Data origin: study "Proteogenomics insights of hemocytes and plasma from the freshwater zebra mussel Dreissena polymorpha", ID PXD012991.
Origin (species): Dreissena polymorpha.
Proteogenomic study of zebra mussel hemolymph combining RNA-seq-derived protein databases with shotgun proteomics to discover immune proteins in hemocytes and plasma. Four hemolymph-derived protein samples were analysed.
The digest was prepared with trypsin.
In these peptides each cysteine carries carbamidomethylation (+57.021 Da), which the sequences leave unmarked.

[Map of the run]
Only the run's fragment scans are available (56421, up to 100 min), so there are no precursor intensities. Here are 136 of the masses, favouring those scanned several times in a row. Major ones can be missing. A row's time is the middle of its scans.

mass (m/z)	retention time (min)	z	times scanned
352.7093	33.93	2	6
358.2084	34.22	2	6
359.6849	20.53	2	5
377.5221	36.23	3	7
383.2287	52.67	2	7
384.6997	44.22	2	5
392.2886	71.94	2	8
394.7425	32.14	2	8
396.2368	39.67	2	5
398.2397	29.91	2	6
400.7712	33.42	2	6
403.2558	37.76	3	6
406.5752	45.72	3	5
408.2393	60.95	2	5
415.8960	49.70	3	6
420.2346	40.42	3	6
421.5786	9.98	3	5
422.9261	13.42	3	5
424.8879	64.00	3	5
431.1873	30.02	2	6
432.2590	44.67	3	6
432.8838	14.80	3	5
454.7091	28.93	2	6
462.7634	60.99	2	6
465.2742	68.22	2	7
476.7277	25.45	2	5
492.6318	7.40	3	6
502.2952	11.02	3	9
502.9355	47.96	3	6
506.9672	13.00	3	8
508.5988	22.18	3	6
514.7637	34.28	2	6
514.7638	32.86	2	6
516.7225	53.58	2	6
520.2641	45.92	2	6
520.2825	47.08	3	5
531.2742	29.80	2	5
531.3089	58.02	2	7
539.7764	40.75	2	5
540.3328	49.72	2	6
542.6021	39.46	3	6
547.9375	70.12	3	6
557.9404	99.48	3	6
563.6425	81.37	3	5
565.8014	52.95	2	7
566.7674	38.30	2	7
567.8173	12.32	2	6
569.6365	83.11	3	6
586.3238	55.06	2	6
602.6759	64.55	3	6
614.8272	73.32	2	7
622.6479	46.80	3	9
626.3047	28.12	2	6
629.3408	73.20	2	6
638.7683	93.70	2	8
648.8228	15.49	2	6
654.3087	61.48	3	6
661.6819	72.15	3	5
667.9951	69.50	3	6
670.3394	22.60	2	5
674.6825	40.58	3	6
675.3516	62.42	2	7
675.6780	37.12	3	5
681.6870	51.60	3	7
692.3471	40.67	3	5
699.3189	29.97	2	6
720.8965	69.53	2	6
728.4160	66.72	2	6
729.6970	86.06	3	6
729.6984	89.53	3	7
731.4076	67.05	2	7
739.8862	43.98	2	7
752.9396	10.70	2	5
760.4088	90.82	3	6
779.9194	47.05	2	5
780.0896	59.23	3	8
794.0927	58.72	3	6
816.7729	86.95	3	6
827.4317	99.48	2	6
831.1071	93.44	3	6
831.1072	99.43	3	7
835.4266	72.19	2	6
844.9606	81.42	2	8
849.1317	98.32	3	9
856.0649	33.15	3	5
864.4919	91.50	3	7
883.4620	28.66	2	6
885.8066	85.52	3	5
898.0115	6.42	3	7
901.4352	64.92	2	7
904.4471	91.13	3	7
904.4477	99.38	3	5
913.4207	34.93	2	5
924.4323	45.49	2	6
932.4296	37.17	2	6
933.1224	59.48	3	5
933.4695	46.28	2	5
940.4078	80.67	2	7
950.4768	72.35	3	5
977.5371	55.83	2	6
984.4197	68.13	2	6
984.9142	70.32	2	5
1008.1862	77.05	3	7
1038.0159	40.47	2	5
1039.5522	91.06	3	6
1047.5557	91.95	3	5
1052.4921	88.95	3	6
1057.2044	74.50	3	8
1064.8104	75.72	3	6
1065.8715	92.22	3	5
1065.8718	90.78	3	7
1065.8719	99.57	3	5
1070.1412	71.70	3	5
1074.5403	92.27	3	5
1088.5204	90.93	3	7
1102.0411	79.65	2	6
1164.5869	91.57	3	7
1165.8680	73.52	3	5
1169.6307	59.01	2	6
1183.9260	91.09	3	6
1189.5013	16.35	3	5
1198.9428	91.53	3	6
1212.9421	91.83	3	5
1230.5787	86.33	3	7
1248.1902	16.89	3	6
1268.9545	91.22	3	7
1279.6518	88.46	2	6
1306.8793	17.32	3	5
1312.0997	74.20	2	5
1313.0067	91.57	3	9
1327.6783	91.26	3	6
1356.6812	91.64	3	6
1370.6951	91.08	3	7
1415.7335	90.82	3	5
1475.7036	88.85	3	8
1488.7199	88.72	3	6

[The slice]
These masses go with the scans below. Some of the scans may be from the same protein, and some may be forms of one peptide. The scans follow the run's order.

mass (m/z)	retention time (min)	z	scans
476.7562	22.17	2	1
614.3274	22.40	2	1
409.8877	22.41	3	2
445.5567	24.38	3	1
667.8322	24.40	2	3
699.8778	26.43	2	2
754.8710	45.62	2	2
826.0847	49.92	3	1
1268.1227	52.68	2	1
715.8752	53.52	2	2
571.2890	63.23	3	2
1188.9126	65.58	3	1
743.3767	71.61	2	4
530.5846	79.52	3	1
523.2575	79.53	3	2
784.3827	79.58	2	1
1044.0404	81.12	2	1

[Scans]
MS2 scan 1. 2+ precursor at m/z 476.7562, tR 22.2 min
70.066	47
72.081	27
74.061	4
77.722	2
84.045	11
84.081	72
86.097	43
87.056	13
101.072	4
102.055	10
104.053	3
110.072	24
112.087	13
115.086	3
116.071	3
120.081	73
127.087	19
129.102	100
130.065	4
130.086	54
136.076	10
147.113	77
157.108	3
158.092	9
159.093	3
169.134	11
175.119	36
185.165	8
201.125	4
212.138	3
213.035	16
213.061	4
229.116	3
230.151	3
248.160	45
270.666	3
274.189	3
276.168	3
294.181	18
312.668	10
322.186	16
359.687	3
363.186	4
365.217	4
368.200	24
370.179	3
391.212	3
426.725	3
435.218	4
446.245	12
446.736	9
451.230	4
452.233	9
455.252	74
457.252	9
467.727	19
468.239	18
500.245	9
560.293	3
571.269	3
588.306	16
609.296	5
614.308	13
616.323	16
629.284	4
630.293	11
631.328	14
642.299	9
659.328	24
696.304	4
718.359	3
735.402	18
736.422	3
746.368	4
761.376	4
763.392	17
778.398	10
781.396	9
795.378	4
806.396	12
Fragment ions:
y1 147.113
y2 294.181
y3 365.217
b3 457.252
b5 659.328
b6 806.396
y1-H2O 129.102
y1-NH3 130.086
y2-H2O 276.168
y6-H2O 778.398
b4-NH3 571.269
b5-NH3 642.299
p-NH3^2+ 468.239
immonium E-H2O 84.045
immonium K-NH3 84.081
immonium E 102.055
immonium M 104.053
immonium R-NH3 112.087
immonium F 120.081
Best match: REK[Carbamyl]MAFK
P(correct): 85%
Other contenders: none close
Protein: Transgelin (DPMN_050046, A0A9D4CG07)

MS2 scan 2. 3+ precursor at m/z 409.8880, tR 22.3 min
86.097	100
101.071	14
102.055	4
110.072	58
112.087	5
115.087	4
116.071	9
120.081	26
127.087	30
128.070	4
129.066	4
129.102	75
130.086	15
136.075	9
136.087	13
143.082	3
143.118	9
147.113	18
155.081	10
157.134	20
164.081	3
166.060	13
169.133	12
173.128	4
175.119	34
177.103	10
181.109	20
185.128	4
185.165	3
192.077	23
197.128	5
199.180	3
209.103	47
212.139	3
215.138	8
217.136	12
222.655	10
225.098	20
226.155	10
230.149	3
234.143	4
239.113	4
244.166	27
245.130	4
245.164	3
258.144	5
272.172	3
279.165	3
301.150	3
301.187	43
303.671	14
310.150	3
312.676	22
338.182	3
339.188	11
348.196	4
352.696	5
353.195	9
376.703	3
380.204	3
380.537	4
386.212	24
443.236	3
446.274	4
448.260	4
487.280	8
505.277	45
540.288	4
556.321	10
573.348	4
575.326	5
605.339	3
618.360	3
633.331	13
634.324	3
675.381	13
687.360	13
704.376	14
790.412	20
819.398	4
Fragment ions:
y1 147.113
y2 244.166
y3 301.187
y4 448.260
y5 505.277
y6 618.360
y7 675.381
y8 790.412
y11^3+ 386.212
b2 209.103
b3 310.150
y1-H2O 129.102
y1-NH3 130.086
y2-H2O 226.155
a2 181.109
internal GP-CO 127.087
internal GP 155.081
internal TK-H2O 212.139
internal TK 230.149
internal HT 239.113
internal KDG 301.150
immonium L/I 86.097
immonium H 110.072
immonium F 120.081
Best match: AHTKDGLGFGPK
P(correct): 99%
Other contenders: none close
Protein: Transgelin (DPMN_050046, A0A9D4CG07)

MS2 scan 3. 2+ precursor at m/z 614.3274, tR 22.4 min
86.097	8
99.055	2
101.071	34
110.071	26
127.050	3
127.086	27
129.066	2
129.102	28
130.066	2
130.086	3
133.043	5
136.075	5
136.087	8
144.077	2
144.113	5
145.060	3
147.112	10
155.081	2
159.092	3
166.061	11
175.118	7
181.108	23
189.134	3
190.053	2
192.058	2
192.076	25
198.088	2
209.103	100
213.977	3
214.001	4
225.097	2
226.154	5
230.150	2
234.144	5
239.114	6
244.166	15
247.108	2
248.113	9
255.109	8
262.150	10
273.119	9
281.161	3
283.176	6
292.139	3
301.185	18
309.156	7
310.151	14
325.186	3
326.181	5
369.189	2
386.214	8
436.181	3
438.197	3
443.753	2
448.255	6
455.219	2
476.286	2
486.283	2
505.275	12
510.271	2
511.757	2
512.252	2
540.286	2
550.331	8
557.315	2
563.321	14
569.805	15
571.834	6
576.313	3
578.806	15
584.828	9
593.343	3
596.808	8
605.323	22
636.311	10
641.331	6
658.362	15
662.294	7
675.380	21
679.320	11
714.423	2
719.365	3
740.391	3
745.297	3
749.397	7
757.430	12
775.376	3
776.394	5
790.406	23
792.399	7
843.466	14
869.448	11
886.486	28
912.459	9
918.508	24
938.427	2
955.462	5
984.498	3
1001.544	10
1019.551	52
Same neutral mass as scan 2, at another charge and at about the same time. Recurring here: scan 2's b3, y1, y2, y3, y4, y5, y7 and y8.
Fragment ions:
y1 147.112
y2 244.166
y3 301.185
y4 448.255
y5 505.275
y7 675.380
y8 790.406
y9 918.508
y10 1019.551
y11^2+ 578.806
b2 209.103
b3 310.151
b10 984.498
y1-H2O 129.102
y1-NH3 130.086
y2-H2O 226.154
y3-H2O 283.176
y7-NH3 658.362
y10-H2O 1001.544
y11-H2O^2+ 569.805
b3-H2O 292.139
a2 181.108
p-H2O^2+ 605.323
internal GP-CO 127.086
internal GP 155.081
internal TK 230.150
internal HT 239.114
immonium L/I 86.097
immonium H 110.071
Best match: AHTKDGLGFGPK
P(correct): 99%
Other contenders: none close
Protein: Transgelin (DPMN_050046, A0A9D4CG07)

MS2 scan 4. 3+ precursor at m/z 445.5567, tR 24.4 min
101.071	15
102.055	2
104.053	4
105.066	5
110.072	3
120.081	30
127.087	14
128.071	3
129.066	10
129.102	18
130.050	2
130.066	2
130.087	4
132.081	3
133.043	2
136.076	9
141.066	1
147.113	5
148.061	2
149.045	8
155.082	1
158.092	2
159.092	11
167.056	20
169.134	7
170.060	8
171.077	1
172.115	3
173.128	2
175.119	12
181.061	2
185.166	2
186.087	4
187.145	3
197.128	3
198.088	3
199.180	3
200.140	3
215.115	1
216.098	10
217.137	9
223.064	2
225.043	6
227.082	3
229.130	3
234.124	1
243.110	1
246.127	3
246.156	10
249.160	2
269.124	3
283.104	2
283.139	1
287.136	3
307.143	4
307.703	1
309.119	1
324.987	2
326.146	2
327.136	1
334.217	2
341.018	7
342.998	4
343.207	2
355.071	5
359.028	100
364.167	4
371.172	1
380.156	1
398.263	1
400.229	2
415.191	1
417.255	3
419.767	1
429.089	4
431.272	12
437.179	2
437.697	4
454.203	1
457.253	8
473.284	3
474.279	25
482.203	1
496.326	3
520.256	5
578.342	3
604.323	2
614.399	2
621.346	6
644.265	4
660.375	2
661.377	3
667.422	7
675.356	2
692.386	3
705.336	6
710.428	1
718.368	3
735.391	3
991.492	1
Fragment ions:
y1 175.119
y2 246.156
y3 417.255
y4 474.279
y5 621.346
y6 735.391
b2 129.066
b3 216.098
b5 415.191
y1-NH3 158.092
y2-NH3 229.130
y3-NH3 400.229
y4-NH3 457.253
y5-NH3 604.323
y6-NH3 718.368
b3-H2O 198.088
b4-H2O 326.146
b6-H2O 454.203
a2 101.071
internal ASQ-H2O 269.124
internal ASQ 287.136
immonium F 120.081
Best match: GASQAGQNFGK[Carbamyl]AR
P(correct): 90%
Other contenders: none close
Protein: Transgelin (DPMN_050046, A0A9D4CG07)

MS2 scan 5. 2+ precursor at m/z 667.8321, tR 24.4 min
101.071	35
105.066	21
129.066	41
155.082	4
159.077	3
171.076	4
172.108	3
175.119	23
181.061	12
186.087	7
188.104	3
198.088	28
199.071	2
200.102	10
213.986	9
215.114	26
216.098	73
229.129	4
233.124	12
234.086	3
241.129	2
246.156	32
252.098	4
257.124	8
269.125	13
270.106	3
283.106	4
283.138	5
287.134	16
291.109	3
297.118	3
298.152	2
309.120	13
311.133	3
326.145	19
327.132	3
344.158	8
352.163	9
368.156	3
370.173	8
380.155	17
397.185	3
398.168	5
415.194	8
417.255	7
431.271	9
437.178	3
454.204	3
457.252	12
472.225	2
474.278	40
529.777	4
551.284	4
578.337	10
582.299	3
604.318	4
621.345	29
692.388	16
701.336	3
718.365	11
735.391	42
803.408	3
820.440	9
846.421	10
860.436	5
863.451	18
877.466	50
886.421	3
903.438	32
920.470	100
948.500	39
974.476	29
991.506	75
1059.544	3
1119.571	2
Same neutral mass as scan 4, in a different charge state and at about the same time. Recurring here: scan 4's b3, b5, y1, y2, y3, y4, y5 and y6.
Fragment ions:
y1 175.119
y2 246.156
y3 417.255
y4 474.278
y5 621.345
y6 735.391
y7 863.451
y8 920.470
y9 991.506
y10 1119.571
b2 129.066
b3 216.098
b4 344.158
b5 415.194
y2-NH3 229.129
y4-NH3 457.252
y5-NH3 604.318
y6-NH3 718.365
y7-NH3 846.421
y8-NH3 903.438
y9-NH3 974.476
b3-H2O 198.088
b4-H2O 326.145
b4-NH3 327.132
b5-H2O 397.185
b5-NH3 398.168
b6-H2O 454.204
a2 101.071
a3 188.104
internal AS 159.077
internal QA-CO 172.108
internal GQ 186.087
internal QA 200.102
internal QAG 257.124
internal ASQ-H2O 269.125
internal ASQ 287.134
Best match: GASQAGQNFGK[Carbamyl]AR
P(correct): 90%
Other contenders: none close
Protein: Transgelin (DPMN_050046, A0A9D4CG07)

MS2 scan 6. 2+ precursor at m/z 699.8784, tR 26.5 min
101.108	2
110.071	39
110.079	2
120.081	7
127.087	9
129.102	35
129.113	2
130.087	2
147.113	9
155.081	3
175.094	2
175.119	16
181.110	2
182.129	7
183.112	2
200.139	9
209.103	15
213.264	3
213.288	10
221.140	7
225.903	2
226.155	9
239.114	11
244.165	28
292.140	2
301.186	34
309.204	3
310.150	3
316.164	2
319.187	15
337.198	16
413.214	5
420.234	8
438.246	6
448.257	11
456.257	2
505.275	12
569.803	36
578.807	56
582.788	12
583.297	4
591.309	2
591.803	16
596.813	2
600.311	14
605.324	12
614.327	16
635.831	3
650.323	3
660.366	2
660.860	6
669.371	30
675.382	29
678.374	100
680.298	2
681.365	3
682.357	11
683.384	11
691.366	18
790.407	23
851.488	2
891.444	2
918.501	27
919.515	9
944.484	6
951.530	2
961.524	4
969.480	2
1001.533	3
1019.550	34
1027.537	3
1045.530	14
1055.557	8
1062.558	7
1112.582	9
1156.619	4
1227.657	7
Against scan 2, this peptide measures about 171.10 Da heavier. The peaks in common include scan 2's y1, y2, y3, y4, y5, y7 and y8.
Fragment ions:
y1 147.113
y2 244.165
y3 301.186
y4 448.257
y5 505.275
y7 675.382
y8 790.407
y10 1062.558
y11^2+ 600.311
y12^2+ 635.831
b2 200.139
b3 337.198
b4 438.246
y1-H2O 129.102
y1-NH3 130.087
y2-H2O 226.155
y9-NH3 944.484
y10-NH3 1045.530
y11-H2O^2+ 591.309
y11-NH3^2+ 591.803
b2-H2O 182.129
b2-NH3 183.112
b3-H2O 319.187
b4-H2O 420.234
a1 101.108
a3 309.204
p-NH3^2+ 691.366
internal AHT-H2O 292.140
internal AHT 310.150
immonium H 110.071
immonium F 120.081
Best match: KAHTK[Carbamyl]DGLGFGPK
P(correct): 90%
Other contenders: none close
Protein: Transgelin (DPMN_050046, A0A9D4CG07)

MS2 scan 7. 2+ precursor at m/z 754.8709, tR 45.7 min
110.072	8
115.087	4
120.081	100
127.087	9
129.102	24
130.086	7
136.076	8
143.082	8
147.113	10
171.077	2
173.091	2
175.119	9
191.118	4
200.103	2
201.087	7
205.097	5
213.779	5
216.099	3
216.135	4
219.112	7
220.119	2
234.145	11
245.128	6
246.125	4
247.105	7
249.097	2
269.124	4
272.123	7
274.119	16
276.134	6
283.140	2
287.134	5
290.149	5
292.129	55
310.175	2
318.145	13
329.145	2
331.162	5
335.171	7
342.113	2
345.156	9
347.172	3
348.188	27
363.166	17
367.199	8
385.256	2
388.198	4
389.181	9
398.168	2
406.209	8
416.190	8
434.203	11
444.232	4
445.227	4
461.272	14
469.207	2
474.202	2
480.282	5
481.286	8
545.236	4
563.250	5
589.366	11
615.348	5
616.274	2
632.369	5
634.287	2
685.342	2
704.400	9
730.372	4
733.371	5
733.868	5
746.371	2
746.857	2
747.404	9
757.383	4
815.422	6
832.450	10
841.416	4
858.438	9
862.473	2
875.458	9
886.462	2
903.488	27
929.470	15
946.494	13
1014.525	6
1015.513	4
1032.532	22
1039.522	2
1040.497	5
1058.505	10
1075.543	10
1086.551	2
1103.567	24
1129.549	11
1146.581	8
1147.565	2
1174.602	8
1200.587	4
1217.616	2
Fragment ions:
y1 147.113
y2 234.145
y3 348.188
y4 461.272
y5 632.369
y6 747.404
y7 875.458
y8 946.494
y9 1075.543
y10 1146.581
y11 1217.616
b3 292.129
b4 363.166
b5 434.203
b6 563.250
b7 634.287
y1-H2O 129.102
y1-NH3 130.086
y2-H2O 216.135
y3-NH3 331.162
y5-NH3 615.348
y6-NH3 730.372
y7-NH3 858.438
y8-NH3 929.470
y9-NH3 1058.505
y10-NH3 1129.549
y11-NH3 1200.587
b3-H2O 274.119
b4-H2O 345.156
b5-H2O 416.190
b6-H2O 545.236
b7-H2O 616.274
a4 335.171
a5 406.209
internal AA-CO 115.087
internal AA 143.082
internal AE-CO 173.091
internal FA-CO 191.118
internal AQ 200.103
internal AE 201.087
internal GF 205.097
internal FA 219.112
internal AAE 272.123
internal GFA 276.134
internal DK[Carbamyl] 287.134
internal FAA 290.149
internal EAQ 329.145
internal GFAA 347.172
immonium F 120.081
Best match: SGFAAEAQDK[Carbamyl]INSK
P(correct): 90%
Other contenders: none close
Protein: Transgelin (DPMN_050046, A0A9D4CG07)

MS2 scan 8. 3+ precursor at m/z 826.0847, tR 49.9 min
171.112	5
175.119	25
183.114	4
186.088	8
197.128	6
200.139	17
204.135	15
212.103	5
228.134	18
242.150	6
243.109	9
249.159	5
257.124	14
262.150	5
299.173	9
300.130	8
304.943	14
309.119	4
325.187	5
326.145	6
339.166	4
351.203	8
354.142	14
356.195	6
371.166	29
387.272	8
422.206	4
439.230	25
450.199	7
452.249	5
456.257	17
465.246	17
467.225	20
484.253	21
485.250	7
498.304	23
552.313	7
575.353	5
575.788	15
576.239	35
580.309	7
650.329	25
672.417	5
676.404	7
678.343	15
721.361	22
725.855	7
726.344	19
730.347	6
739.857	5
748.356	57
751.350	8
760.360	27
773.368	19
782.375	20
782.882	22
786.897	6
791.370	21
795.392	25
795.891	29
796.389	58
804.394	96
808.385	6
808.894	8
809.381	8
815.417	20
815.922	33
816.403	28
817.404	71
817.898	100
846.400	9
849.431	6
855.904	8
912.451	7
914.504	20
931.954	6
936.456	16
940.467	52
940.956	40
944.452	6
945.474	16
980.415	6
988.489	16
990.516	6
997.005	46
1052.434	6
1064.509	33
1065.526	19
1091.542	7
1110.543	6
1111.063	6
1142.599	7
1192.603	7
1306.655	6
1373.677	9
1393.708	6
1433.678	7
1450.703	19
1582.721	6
Fragment ions:
y2 204.135
y3 351.203
y4 465.246
y6 650.329
y7 721.361
y8 849.431
y9 936.456
y11 1064.509
y12 1192.603
y13 1306.655
y14 1393.708
y15 1450.703
y15^2+ 725.855
y16^2+ 791.370
y19^2+ 940.467
y20^2+ 997.005
y22^2+ 1110.543
b3 257.124
b4 371.166
b5 484.253
y15-NH3 1433.678
y16-H2O^2+ 782.375
y17-H2O^2+ 846.400
y19-NH3^2+ 931.954
y20-NH3^2+ 988.489
b4-NH3 354.142
b5-NH3 467.225
b6-NH3 580.309
a5 456.257
internal GLQ 299.173
internal GQN 300.130
internal QNI 356.195
y16-H2O^2+ isotope 782.882
Best match: AGQNIIGLQMGSNKGASQAGQNFGK
P(correct): 99%
Other contenders: none close
Protein: Transgelin (DPMN_050046, A0A9D4CG07)

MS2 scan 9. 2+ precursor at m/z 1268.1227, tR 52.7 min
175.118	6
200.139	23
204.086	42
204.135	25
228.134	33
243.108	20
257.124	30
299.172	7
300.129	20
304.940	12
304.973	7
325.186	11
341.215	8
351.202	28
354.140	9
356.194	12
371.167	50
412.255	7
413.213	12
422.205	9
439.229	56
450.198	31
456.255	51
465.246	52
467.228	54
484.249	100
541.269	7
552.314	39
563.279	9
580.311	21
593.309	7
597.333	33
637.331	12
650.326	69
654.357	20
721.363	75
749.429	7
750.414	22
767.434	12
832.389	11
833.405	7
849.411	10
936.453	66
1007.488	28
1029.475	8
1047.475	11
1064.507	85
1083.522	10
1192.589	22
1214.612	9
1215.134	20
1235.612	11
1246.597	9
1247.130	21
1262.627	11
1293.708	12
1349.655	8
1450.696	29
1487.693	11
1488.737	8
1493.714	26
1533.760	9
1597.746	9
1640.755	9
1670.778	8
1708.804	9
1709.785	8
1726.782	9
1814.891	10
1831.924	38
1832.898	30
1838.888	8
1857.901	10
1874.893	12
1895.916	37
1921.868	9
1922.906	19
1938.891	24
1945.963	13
Compared with scan 8, this peptide measures about 59.00 Da heavier. Shared peaks include that scan's y2, y3, y4, y6, y7, y8, y9 and y11.
Fragment ions:
y2 204.135
y3 351.202
y4 465.246
y5 593.309
y6 650.326
y7 721.363
y8 849.411
y9 936.453
y10 1007.488
y11 1064.507
y12 1235.612
y13 1349.655
y15 1493.714
y16 1640.755
y19 1938.891
b3 257.124
b4 371.167
b5 484.249
b6 597.333
b7 654.357
b8 767.434
b18 1814.891
y8-NH3 832.389
y11-NH3 1047.475
y19-NH3 1921.868
b4-NH3 354.140
b5-NH3 467.228
b6-NH3 580.311
b7-NH3 637.331
b8-H2O 749.429
b8-NH3 750.414
a5 456.255
internal NI-CO 200.139
internal NI 228.134
internal QN 243.108
internal GLQ 299.172
internal GQN 300.129
internal QNI 356.194
internal IGLQ 412.255
internal GQNI 413.213
Best match: AGQNIIGLQM[Oxidation]GSNK[Carbamyl]GASQAGQNFGK
P(correct): 90%
Other contenders: none close
Protein: Transgelin (DPMN_050046, A0A9D4CG07)

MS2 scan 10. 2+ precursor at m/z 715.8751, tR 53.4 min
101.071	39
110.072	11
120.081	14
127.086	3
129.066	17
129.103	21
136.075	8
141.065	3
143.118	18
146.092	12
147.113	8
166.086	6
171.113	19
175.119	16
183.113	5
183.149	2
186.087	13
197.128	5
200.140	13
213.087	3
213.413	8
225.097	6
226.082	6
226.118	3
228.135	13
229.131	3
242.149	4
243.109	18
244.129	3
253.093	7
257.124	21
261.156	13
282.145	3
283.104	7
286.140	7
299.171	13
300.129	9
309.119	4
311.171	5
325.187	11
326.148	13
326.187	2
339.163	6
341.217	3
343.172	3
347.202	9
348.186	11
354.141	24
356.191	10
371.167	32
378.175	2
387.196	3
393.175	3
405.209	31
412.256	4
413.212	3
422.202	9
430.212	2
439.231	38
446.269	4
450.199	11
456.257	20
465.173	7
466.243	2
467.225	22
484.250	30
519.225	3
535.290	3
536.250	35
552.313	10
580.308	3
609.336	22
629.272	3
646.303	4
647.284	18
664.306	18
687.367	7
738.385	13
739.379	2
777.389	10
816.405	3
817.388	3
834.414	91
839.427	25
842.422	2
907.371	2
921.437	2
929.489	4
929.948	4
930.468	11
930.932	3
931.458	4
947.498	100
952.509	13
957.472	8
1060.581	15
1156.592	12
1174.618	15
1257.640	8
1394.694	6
Relative to scan 8, this peptide measures about 1045.50 Da lighter. Recurring here: scan 8's b3, b4 and b5. Shifted by that mass: that scan's y13 to 261.156 (y2 here), y15 to 405.209 (y4 here).
Fragment ions:
y1 147.113
y2 261.156
y3 348.186
y4 405.209
y5 536.250
y6 664.306
y7 777.389
y8 834.414
y9 947.498
y10 1060.581
y11 1174.618
b2 129.066
b3 257.124
b4 371.167
b5 484.250
y1-H2O 129.103
y2-NH3 244.129
y4-H2O 387.196
y5-NH3 519.225
y6-H2O 646.303
y6-NH3 647.284
y8-H2O 816.405
y8-NH3 817.388
y9-H2O 929.489
y9-NH3 930.468
b4-NH3 354.141
b5-H2O 466.243
b5-NH3 467.225
b6-NH3 580.308
a2 101.071
a3 229.131
a4 343.172
a5 456.257
internal GQ 186.087
internal NI-CO 200.140
internal NI 228.135
internal LQ 242.149
internal QN 243.109
internal GLQ 299.171
internal GQN 300.129
internal NII 341.217
internal QNI 356.191
internal IGLQ 412.256
internal GQNI 413.212
internal GLQM 430.212
Best match: AGQNIIGLQMGSNK
P(correct): 99%
Other contenders: none close
Protein: Transgelin (DPMN_050046, A0A9D4CG07)
Probably co-isolated: VADPDHDHTGFLTEYVATR (3+, m/z 715.34): b2 171.113, y1 175.119, b3 286.140, y3 347.202, y4 446.269, y5 609.336, y7 839.427, y8 952.509, y10 1156.592, y11 1257.640

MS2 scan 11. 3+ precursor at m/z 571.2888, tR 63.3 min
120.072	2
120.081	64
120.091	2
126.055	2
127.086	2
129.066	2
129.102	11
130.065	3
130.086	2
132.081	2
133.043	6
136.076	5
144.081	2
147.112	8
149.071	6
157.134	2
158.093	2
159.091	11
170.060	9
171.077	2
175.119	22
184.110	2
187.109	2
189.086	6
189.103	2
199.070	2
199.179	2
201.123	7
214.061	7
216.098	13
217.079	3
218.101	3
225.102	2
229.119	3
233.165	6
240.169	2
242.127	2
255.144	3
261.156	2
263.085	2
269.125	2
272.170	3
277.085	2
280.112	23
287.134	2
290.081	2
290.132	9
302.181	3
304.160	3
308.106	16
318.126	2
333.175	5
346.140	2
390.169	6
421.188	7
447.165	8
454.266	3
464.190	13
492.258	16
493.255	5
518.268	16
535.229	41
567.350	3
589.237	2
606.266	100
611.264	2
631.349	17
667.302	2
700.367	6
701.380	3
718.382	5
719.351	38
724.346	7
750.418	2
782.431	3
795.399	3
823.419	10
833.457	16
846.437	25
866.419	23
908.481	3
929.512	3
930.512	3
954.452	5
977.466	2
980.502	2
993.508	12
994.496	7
Fragment ions:
y1 175.119
y2 304.160
y3 464.190
y4 535.229
y5 606.266
y6 719.351
y7 866.419
b4 518.268
b5 631.349
b6 718.382
b7 846.437
b8 993.508
y1-NH3 158.093
y2-NH3 287.134
y3-NH3 447.165
y5-NH3 589.237
b4-CH4SO 454.266
b5-CH4SO 567.350
b6-H2O 700.367
b8-CH4SO 929.512
internal IS 201.123
internal SQ 216.098
internal M[Oxidation]E 277.085
internal CE 290.081
internal M[Oxidation]EL 390.169
immonium F 120.081
immonium C(cam) 133.043
b8-CH4SO isotope 930.512
Best match: KM[Oxidation]ELISQFLAACER
P(correct): 99%
Other contenders: none close
Protein: Transgelin (DPMN_050046, A0A9D4CG07)

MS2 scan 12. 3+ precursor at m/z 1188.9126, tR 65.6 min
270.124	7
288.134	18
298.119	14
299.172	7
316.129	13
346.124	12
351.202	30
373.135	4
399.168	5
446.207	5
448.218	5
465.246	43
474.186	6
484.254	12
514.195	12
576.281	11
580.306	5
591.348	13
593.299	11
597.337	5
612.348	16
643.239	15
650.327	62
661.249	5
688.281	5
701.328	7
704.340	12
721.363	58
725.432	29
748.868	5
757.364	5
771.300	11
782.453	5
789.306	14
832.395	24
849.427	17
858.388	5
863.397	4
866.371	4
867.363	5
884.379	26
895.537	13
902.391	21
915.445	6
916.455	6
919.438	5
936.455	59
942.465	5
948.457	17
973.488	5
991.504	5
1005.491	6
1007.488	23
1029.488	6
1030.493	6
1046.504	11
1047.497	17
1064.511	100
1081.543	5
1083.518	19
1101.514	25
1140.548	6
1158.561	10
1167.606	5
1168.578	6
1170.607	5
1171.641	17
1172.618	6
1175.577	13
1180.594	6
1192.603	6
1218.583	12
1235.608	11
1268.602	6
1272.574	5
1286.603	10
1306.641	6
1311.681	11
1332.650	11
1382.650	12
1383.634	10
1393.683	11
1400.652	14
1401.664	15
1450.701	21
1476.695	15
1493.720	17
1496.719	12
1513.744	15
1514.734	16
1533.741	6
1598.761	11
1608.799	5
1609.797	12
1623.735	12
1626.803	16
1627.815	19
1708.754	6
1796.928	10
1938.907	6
Relative to scan 9, this peptide measures about 1029.49 Da heavier. Shared peaks include scan 9's y7, y8, y9, y10, y11, y12, y15 and y19. Moved by the same mass: that scan's b3 to 1286.603 (b11 here), b4 to 1400.652 (b12 here), b5 to 1513.744 (b13 here), b6 to 1626.803 (b14 here), b8 to 1796.928 (b16 here).
Fragment ions:
y3 351.202
y4 465.246
y5 593.299
y6 650.327
y7 721.363
y8 849.427
y9 936.455
y10 1007.488
y11 1064.511
y12 1235.608
y15 1493.720
y19 1938.907
b2 316.129
b5 661.249
b6 789.306
b7 902.391
b8 1030.493
b9 1101.514
b10 1158.561
b11 1286.603
b12 1400.652
b13 1513.744
b13^2+ 757.364
b14 1626.803
b16 1796.928
y4-NH3 448.218
y5-NH3 576.281
y7-NH3 704.340
y8-NH3 832.395
y9-NH3 919.438
y11-H2O 1046.504
y11-NH3 1047.497
y12-NH3 1218.583
y13-NH3 1332.650
y15-NH3 1476.695
y16-NH3 1623.735
b2-H2O 298.119
b3-H2O 399.168
b4-H2O 514.195
b5-H2O 643.239
b6-H2O 771.300
b7-H2O 884.379
b9-H2O 1083.518
b10-H2O 1140.548
b11-H2O 1268.602
b12-H2O 1382.650
b12-NH3 1383.634
b13-NH3 1496.719
b13-NH3^2+ 748.868
b14-H2O 1608.799
b14-NH3 1609.797
b24-NH3^2+ 1306.641
b30-H2O^2+ 1598.761
a2 288.134
internal GLQ 299.172
internal TDE 346.124
internal DEQ 373.135
internal GLQM[Oxidation] 446.207
internal TDEQ 474.186
b12 isotope 1401.664
b14 isotope 1627.815
Best match: EWTDEQLKAGQNIIGLQM[Oxidation]GSNK[Carbamyl]GASQAGQNFGK
P(correct): 85%
Other contenders: none close
Protein: Transgelin (DPMN_050046, A0A9D4CG07)

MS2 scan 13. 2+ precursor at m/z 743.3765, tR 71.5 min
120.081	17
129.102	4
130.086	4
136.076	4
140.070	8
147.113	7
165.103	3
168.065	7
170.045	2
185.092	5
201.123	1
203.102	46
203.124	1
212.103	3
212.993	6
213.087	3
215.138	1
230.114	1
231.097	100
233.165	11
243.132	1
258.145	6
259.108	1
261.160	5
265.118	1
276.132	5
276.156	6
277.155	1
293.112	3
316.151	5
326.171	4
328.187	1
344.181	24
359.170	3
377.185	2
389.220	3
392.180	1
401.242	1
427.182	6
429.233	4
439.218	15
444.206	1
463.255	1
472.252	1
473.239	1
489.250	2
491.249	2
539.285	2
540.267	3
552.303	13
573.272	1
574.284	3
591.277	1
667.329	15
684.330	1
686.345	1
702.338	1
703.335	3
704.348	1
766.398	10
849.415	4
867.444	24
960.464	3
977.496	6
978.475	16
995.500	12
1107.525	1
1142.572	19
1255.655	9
Fragment ions:
y1 147.113
y2 276.156
y3 439.218
y4 552.303
y5 667.329
y6 766.398
y7 867.444
y8 995.500
y9 1142.572
y10 1255.655
b2 231.097
b3 344.181
b4 491.249
y1-H2O 129.102
y1-NH3 130.086
y2-H2O 258.145
y8-H2O 977.496
y8-NH3 978.475
y8-H2O^2+ 489.250
b2-H2O 213.087
b3-H2O 326.171
b4-H2O 473.239
b6-H2O 702.338
b6-NH3 703.335
a2 203.102
a4 463.255
internal TV 201.123
internal QT-H2O 212.103
internal EL-CO 215.138
internal QT 230.114
internal LF-CO 233.165
internal EL 243.132
internal LF 261.160
internal YE-CO 265.118
internal FQ 276.132
internal LY 277.155
internal YE 293.112
internal TVD 316.151
internal VDL 328.187
internal LFQ 389.220
internal DLY 392.180
internal TVDL 429.233
internal QTVD 444.206
immonium F 120.081
immonium Y 136.076
Best match: TELFQTVDLYEK
P(correct): 99%
Other contenders: none close
Protein: Transgelin (DPMN_050046, A0A9D4CG07)

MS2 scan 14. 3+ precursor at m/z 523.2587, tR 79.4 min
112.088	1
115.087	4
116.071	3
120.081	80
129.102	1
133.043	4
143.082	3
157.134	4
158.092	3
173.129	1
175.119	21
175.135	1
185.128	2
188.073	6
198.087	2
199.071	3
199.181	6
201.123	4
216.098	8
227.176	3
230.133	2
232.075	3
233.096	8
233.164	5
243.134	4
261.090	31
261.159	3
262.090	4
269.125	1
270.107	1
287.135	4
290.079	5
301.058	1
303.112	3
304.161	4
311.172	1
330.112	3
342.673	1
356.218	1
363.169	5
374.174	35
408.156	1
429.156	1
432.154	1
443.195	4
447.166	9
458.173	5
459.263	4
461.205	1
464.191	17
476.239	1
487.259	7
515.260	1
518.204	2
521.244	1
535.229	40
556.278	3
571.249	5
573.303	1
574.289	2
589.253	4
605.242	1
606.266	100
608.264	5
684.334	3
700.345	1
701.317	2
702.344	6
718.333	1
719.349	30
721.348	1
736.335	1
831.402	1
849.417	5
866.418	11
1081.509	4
Compared with scan 11, the neutral mass is about 144.09 Da lighter. The peaks in common include that scan's y1, y2, y3, y4, y5, y6 and y7. Shifted by that mass: that scan's b4 to 374.174 (b3 here), b5 to 487.259 (b4 here), b6 to 574.289 (b5 here), b7 to 702.344 (b6 here), b8 to 849.417 (b7 here).
Fragment ions:
y1 175.119
y2 304.161
y3 464.191
y4 535.229
y5 606.266
y6 719.349
y7 866.418
y9 1081.509
b2 261.090
b3 374.174
b4 487.259
b5 574.289
b6 702.344
b7 849.417
y1-NH3 158.092
y2-NH3 287.135
y3-NH3 447.166
y4-NH3 518.204
b5-H2O 556.278
b6-H2O 684.334
b7-H2O 831.402
a2 233.096
a4 459.263
internal AA-CO 115.087
internal AA 143.082
internal LA-CO 157.134
internal IS-CO 173.129
internal LA 185.128
internal SQ-H2O 198.087
internal LI-CO 199.181
internal IS 201.123
internal SQ 216.098
internal LI 227.176
internal AC 232.075
internal FL-CO 233.164
internal EL 243.134
internal FL 261.159
internal CE 290.079
internal AAC 303.112
internal ELI 356.218
internal SQF 363.169
internal AACE 432.154
immonium R-NH3 112.088
immonium F 120.081
immonium C(cam) 133.043
Best match: MELISQFLAACER
P(correct): 99%
Other contenders: none close
Protein: Transgelin (DPMN_050046, A0A9D4CG07)

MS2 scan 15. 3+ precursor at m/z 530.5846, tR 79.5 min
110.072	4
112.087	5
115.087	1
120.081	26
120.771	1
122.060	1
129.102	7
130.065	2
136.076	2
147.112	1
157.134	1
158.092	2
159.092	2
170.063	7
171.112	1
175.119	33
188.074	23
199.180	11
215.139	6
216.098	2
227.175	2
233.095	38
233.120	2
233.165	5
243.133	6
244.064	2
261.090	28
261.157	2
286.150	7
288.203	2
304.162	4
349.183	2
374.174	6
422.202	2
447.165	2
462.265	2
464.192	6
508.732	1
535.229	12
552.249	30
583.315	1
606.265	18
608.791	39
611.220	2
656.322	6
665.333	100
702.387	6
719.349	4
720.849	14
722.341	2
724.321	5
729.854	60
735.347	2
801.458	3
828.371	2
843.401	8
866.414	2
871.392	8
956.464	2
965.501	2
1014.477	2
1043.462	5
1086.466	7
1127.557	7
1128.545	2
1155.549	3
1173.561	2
Fragment ions: none
Best match: no peptide assigned

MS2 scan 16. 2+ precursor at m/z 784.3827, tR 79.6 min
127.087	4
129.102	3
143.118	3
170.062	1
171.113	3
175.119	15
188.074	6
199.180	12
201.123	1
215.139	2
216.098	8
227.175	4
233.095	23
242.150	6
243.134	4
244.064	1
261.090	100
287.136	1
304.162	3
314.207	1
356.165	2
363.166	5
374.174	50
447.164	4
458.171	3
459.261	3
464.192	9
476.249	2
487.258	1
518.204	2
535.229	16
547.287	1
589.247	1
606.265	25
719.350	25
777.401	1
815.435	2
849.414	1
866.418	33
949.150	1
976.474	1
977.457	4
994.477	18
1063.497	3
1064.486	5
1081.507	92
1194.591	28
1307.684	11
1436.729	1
The same neutral mass as scan 14, in a different charge state and at about the same time. Recurring here: scan 14's y1, y2, y3, y4, y5, y6, y7 and y9.
Fragment ions:
y1 175.119
y2 304.162
y3 464.192
y4 535.229
y5 606.265
y6 719.350
y7 866.418
y8 994.477
y9 1081.507
y10 1194.591
y11 1307.684
y12 1436.729
b2 261.090
b3 374.174
b4 487.258
b7 849.414
y2-NH3 287.136
y3-NH3 447.164
y4-NH3 518.204
y8-H2O 976.474
y8-NH3 977.457
y9-H2O 1063.497
y9-NH3 1064.486
b3-H2O 356.165
a2 233.095
a4 459.261
internal LI-CO 199.180
internal IS 201.123
internal EL-CO 215.139
internal SQ 216.098
internal LI 227.175
internal EL 243.134
internal LIS 314.207
internal SQF 363.166
internal ISQF 476.249
Best match: MELISQFLAACER
P(correct): 99%
Other contenders: none close
Protein: Transgelin (DPMN_050046, A0A9D4CG07)

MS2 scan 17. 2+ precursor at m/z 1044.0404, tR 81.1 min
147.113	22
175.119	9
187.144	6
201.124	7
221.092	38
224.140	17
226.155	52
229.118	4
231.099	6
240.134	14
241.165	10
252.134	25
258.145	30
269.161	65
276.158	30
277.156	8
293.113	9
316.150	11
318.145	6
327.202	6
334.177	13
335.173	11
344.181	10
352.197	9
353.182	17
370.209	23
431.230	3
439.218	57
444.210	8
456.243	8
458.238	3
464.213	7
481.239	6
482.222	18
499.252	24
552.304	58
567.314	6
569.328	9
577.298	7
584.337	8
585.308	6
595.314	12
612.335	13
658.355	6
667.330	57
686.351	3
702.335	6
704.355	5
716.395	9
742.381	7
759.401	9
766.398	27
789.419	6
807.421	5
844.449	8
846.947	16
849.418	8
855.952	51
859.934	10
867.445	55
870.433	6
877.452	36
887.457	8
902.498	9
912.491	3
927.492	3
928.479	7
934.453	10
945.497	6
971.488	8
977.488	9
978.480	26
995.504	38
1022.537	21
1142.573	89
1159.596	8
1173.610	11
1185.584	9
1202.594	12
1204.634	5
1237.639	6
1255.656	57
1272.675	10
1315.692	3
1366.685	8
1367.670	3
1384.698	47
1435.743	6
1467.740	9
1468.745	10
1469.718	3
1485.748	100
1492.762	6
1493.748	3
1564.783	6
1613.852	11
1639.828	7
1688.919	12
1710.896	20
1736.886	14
Against scan 13, this peptide measures about 601.33 Da heavier. Shared peaks include scan 13's y3, y4, y5, y6, y7, y8, y9 and y10. Moved by the same mass: that scan's b3 to 945.497 (b8 here).
Fragment ions:
y1 147.113
y2 276.158
y3 439.218
y4 552.304
y5 667.330
y6 766.398
y7 867.445
y8 995.504
y9 1142.573
y10 1255.656
y11 1384.698
y12 1485.748
y14^2+ 877.452
b2 221.092
b3 334.177
b4 431.230
b8 945.497
y2-H2O 258.145
y8-H2O 977.488
y8-NH3 978.480
y10-H2O 1237.639
y11-H2O 1366.685
y11-NH3 1367.670
y12-H2O 1467.740
y13-NH3 1639.828
y14-NH3 1736.886
b5-NH3 585.308
b6-NH3 686.351
b8-H2O 927.492
b8-NH3 928.479
internal TV 201.124
internal DL 229.118
internal TE 231.099
internal PK[Carbamyl]-CO 241.165
internal PK[Carbamyl] 269.161
internal LY 277.156
internal YE 293.113
internal TVD 316.150
internal TEL 344.181
internal PK[Carbamyl]T-H2O 352.197
internal PK[Carbamyl]T 370.209
internal QTVD 444.210
internal PK[Carbamyl]TE 499.252
internal PK[Carbamyl]TEL 612.335
internal PK[Carbamyl]TELF 759.401
y12-H2O isotope 1468.745
Best match: YGLPK[Carbamyl]TELFQTVDLYEK
P(correct): 90%
Other contenders: none close
Protein: Transgelin (DPMN_050046, A0A9D4CG07)

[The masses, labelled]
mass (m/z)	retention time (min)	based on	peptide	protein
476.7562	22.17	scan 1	REK[Carbamyl]MAFK	Transgelin (A0A9D4CG07)
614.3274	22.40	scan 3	AHTKDGLGFGPK	Transgelin (A0A9D4CG07)
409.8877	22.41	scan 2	AHTKDGLGFGPK	Transgelin (A0A9D4CG07)
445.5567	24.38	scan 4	GASQAGQNFGK[Carbamyl]AR	Transgelin (A0A9D4CG07)
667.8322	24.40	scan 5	GASQAGQNFGK[Carbamyl]AR	Transgelin (A0A9D4CG07)
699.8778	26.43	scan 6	KAHTK[Carbamyl]DGLGFGPK	Transgelin (A0A9D4CG07)
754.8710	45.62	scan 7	SGFAAEAQDK[Carbamyl]INSK	Transgelin (A0A9D4CG07)
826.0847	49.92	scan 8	AGQNIIGLQMGSNKGASQAGQNFGK	Transgelin (A0A9D4CG07)
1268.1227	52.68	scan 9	AGQNIIGLQM[Oxidation]GSNK[Carbamyl]GASQAGQNFGK	Transgelin (A0A9D4CG07)
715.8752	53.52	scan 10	AGQNIIGLQMGSNK	Transgelin (A0A9D4CG07)
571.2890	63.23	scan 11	KM[Oxidation]ELISQFLAACER	Transgelin (A0A9D4CG07)
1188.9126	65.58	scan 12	EWTDEQLKAGQNIIGLQM[Oxidation]GSNK[Carbamyl]GASQAGQNFGK	Transgelin (A0A9D4CG07)
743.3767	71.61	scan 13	TELFQTVDLYEK	Transgelin (A0A9D4CG07)
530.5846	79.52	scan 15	unknown	-
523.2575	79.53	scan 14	MELISQFLAACER	Transgelin (A0A9D4CG07)
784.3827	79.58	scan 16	MELISQFLAACER	Transgelin (A0A9D4CG07)
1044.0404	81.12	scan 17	YGLPK[Carbamyl]TELFQTVDLYEK	Transgelin (A0A9D4CG07)

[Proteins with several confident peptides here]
- Scans 1, 2, 3, 4, 5, 6, 7, 8, 9, 10, 11, 12, 13, 14, 16 and 17: 12 peptides of Transgelin (DPMN_050046, A0A9D4CG07). These scans cover residues 8-21, 81-118, 134-146 and 154-188 of its 192 residues.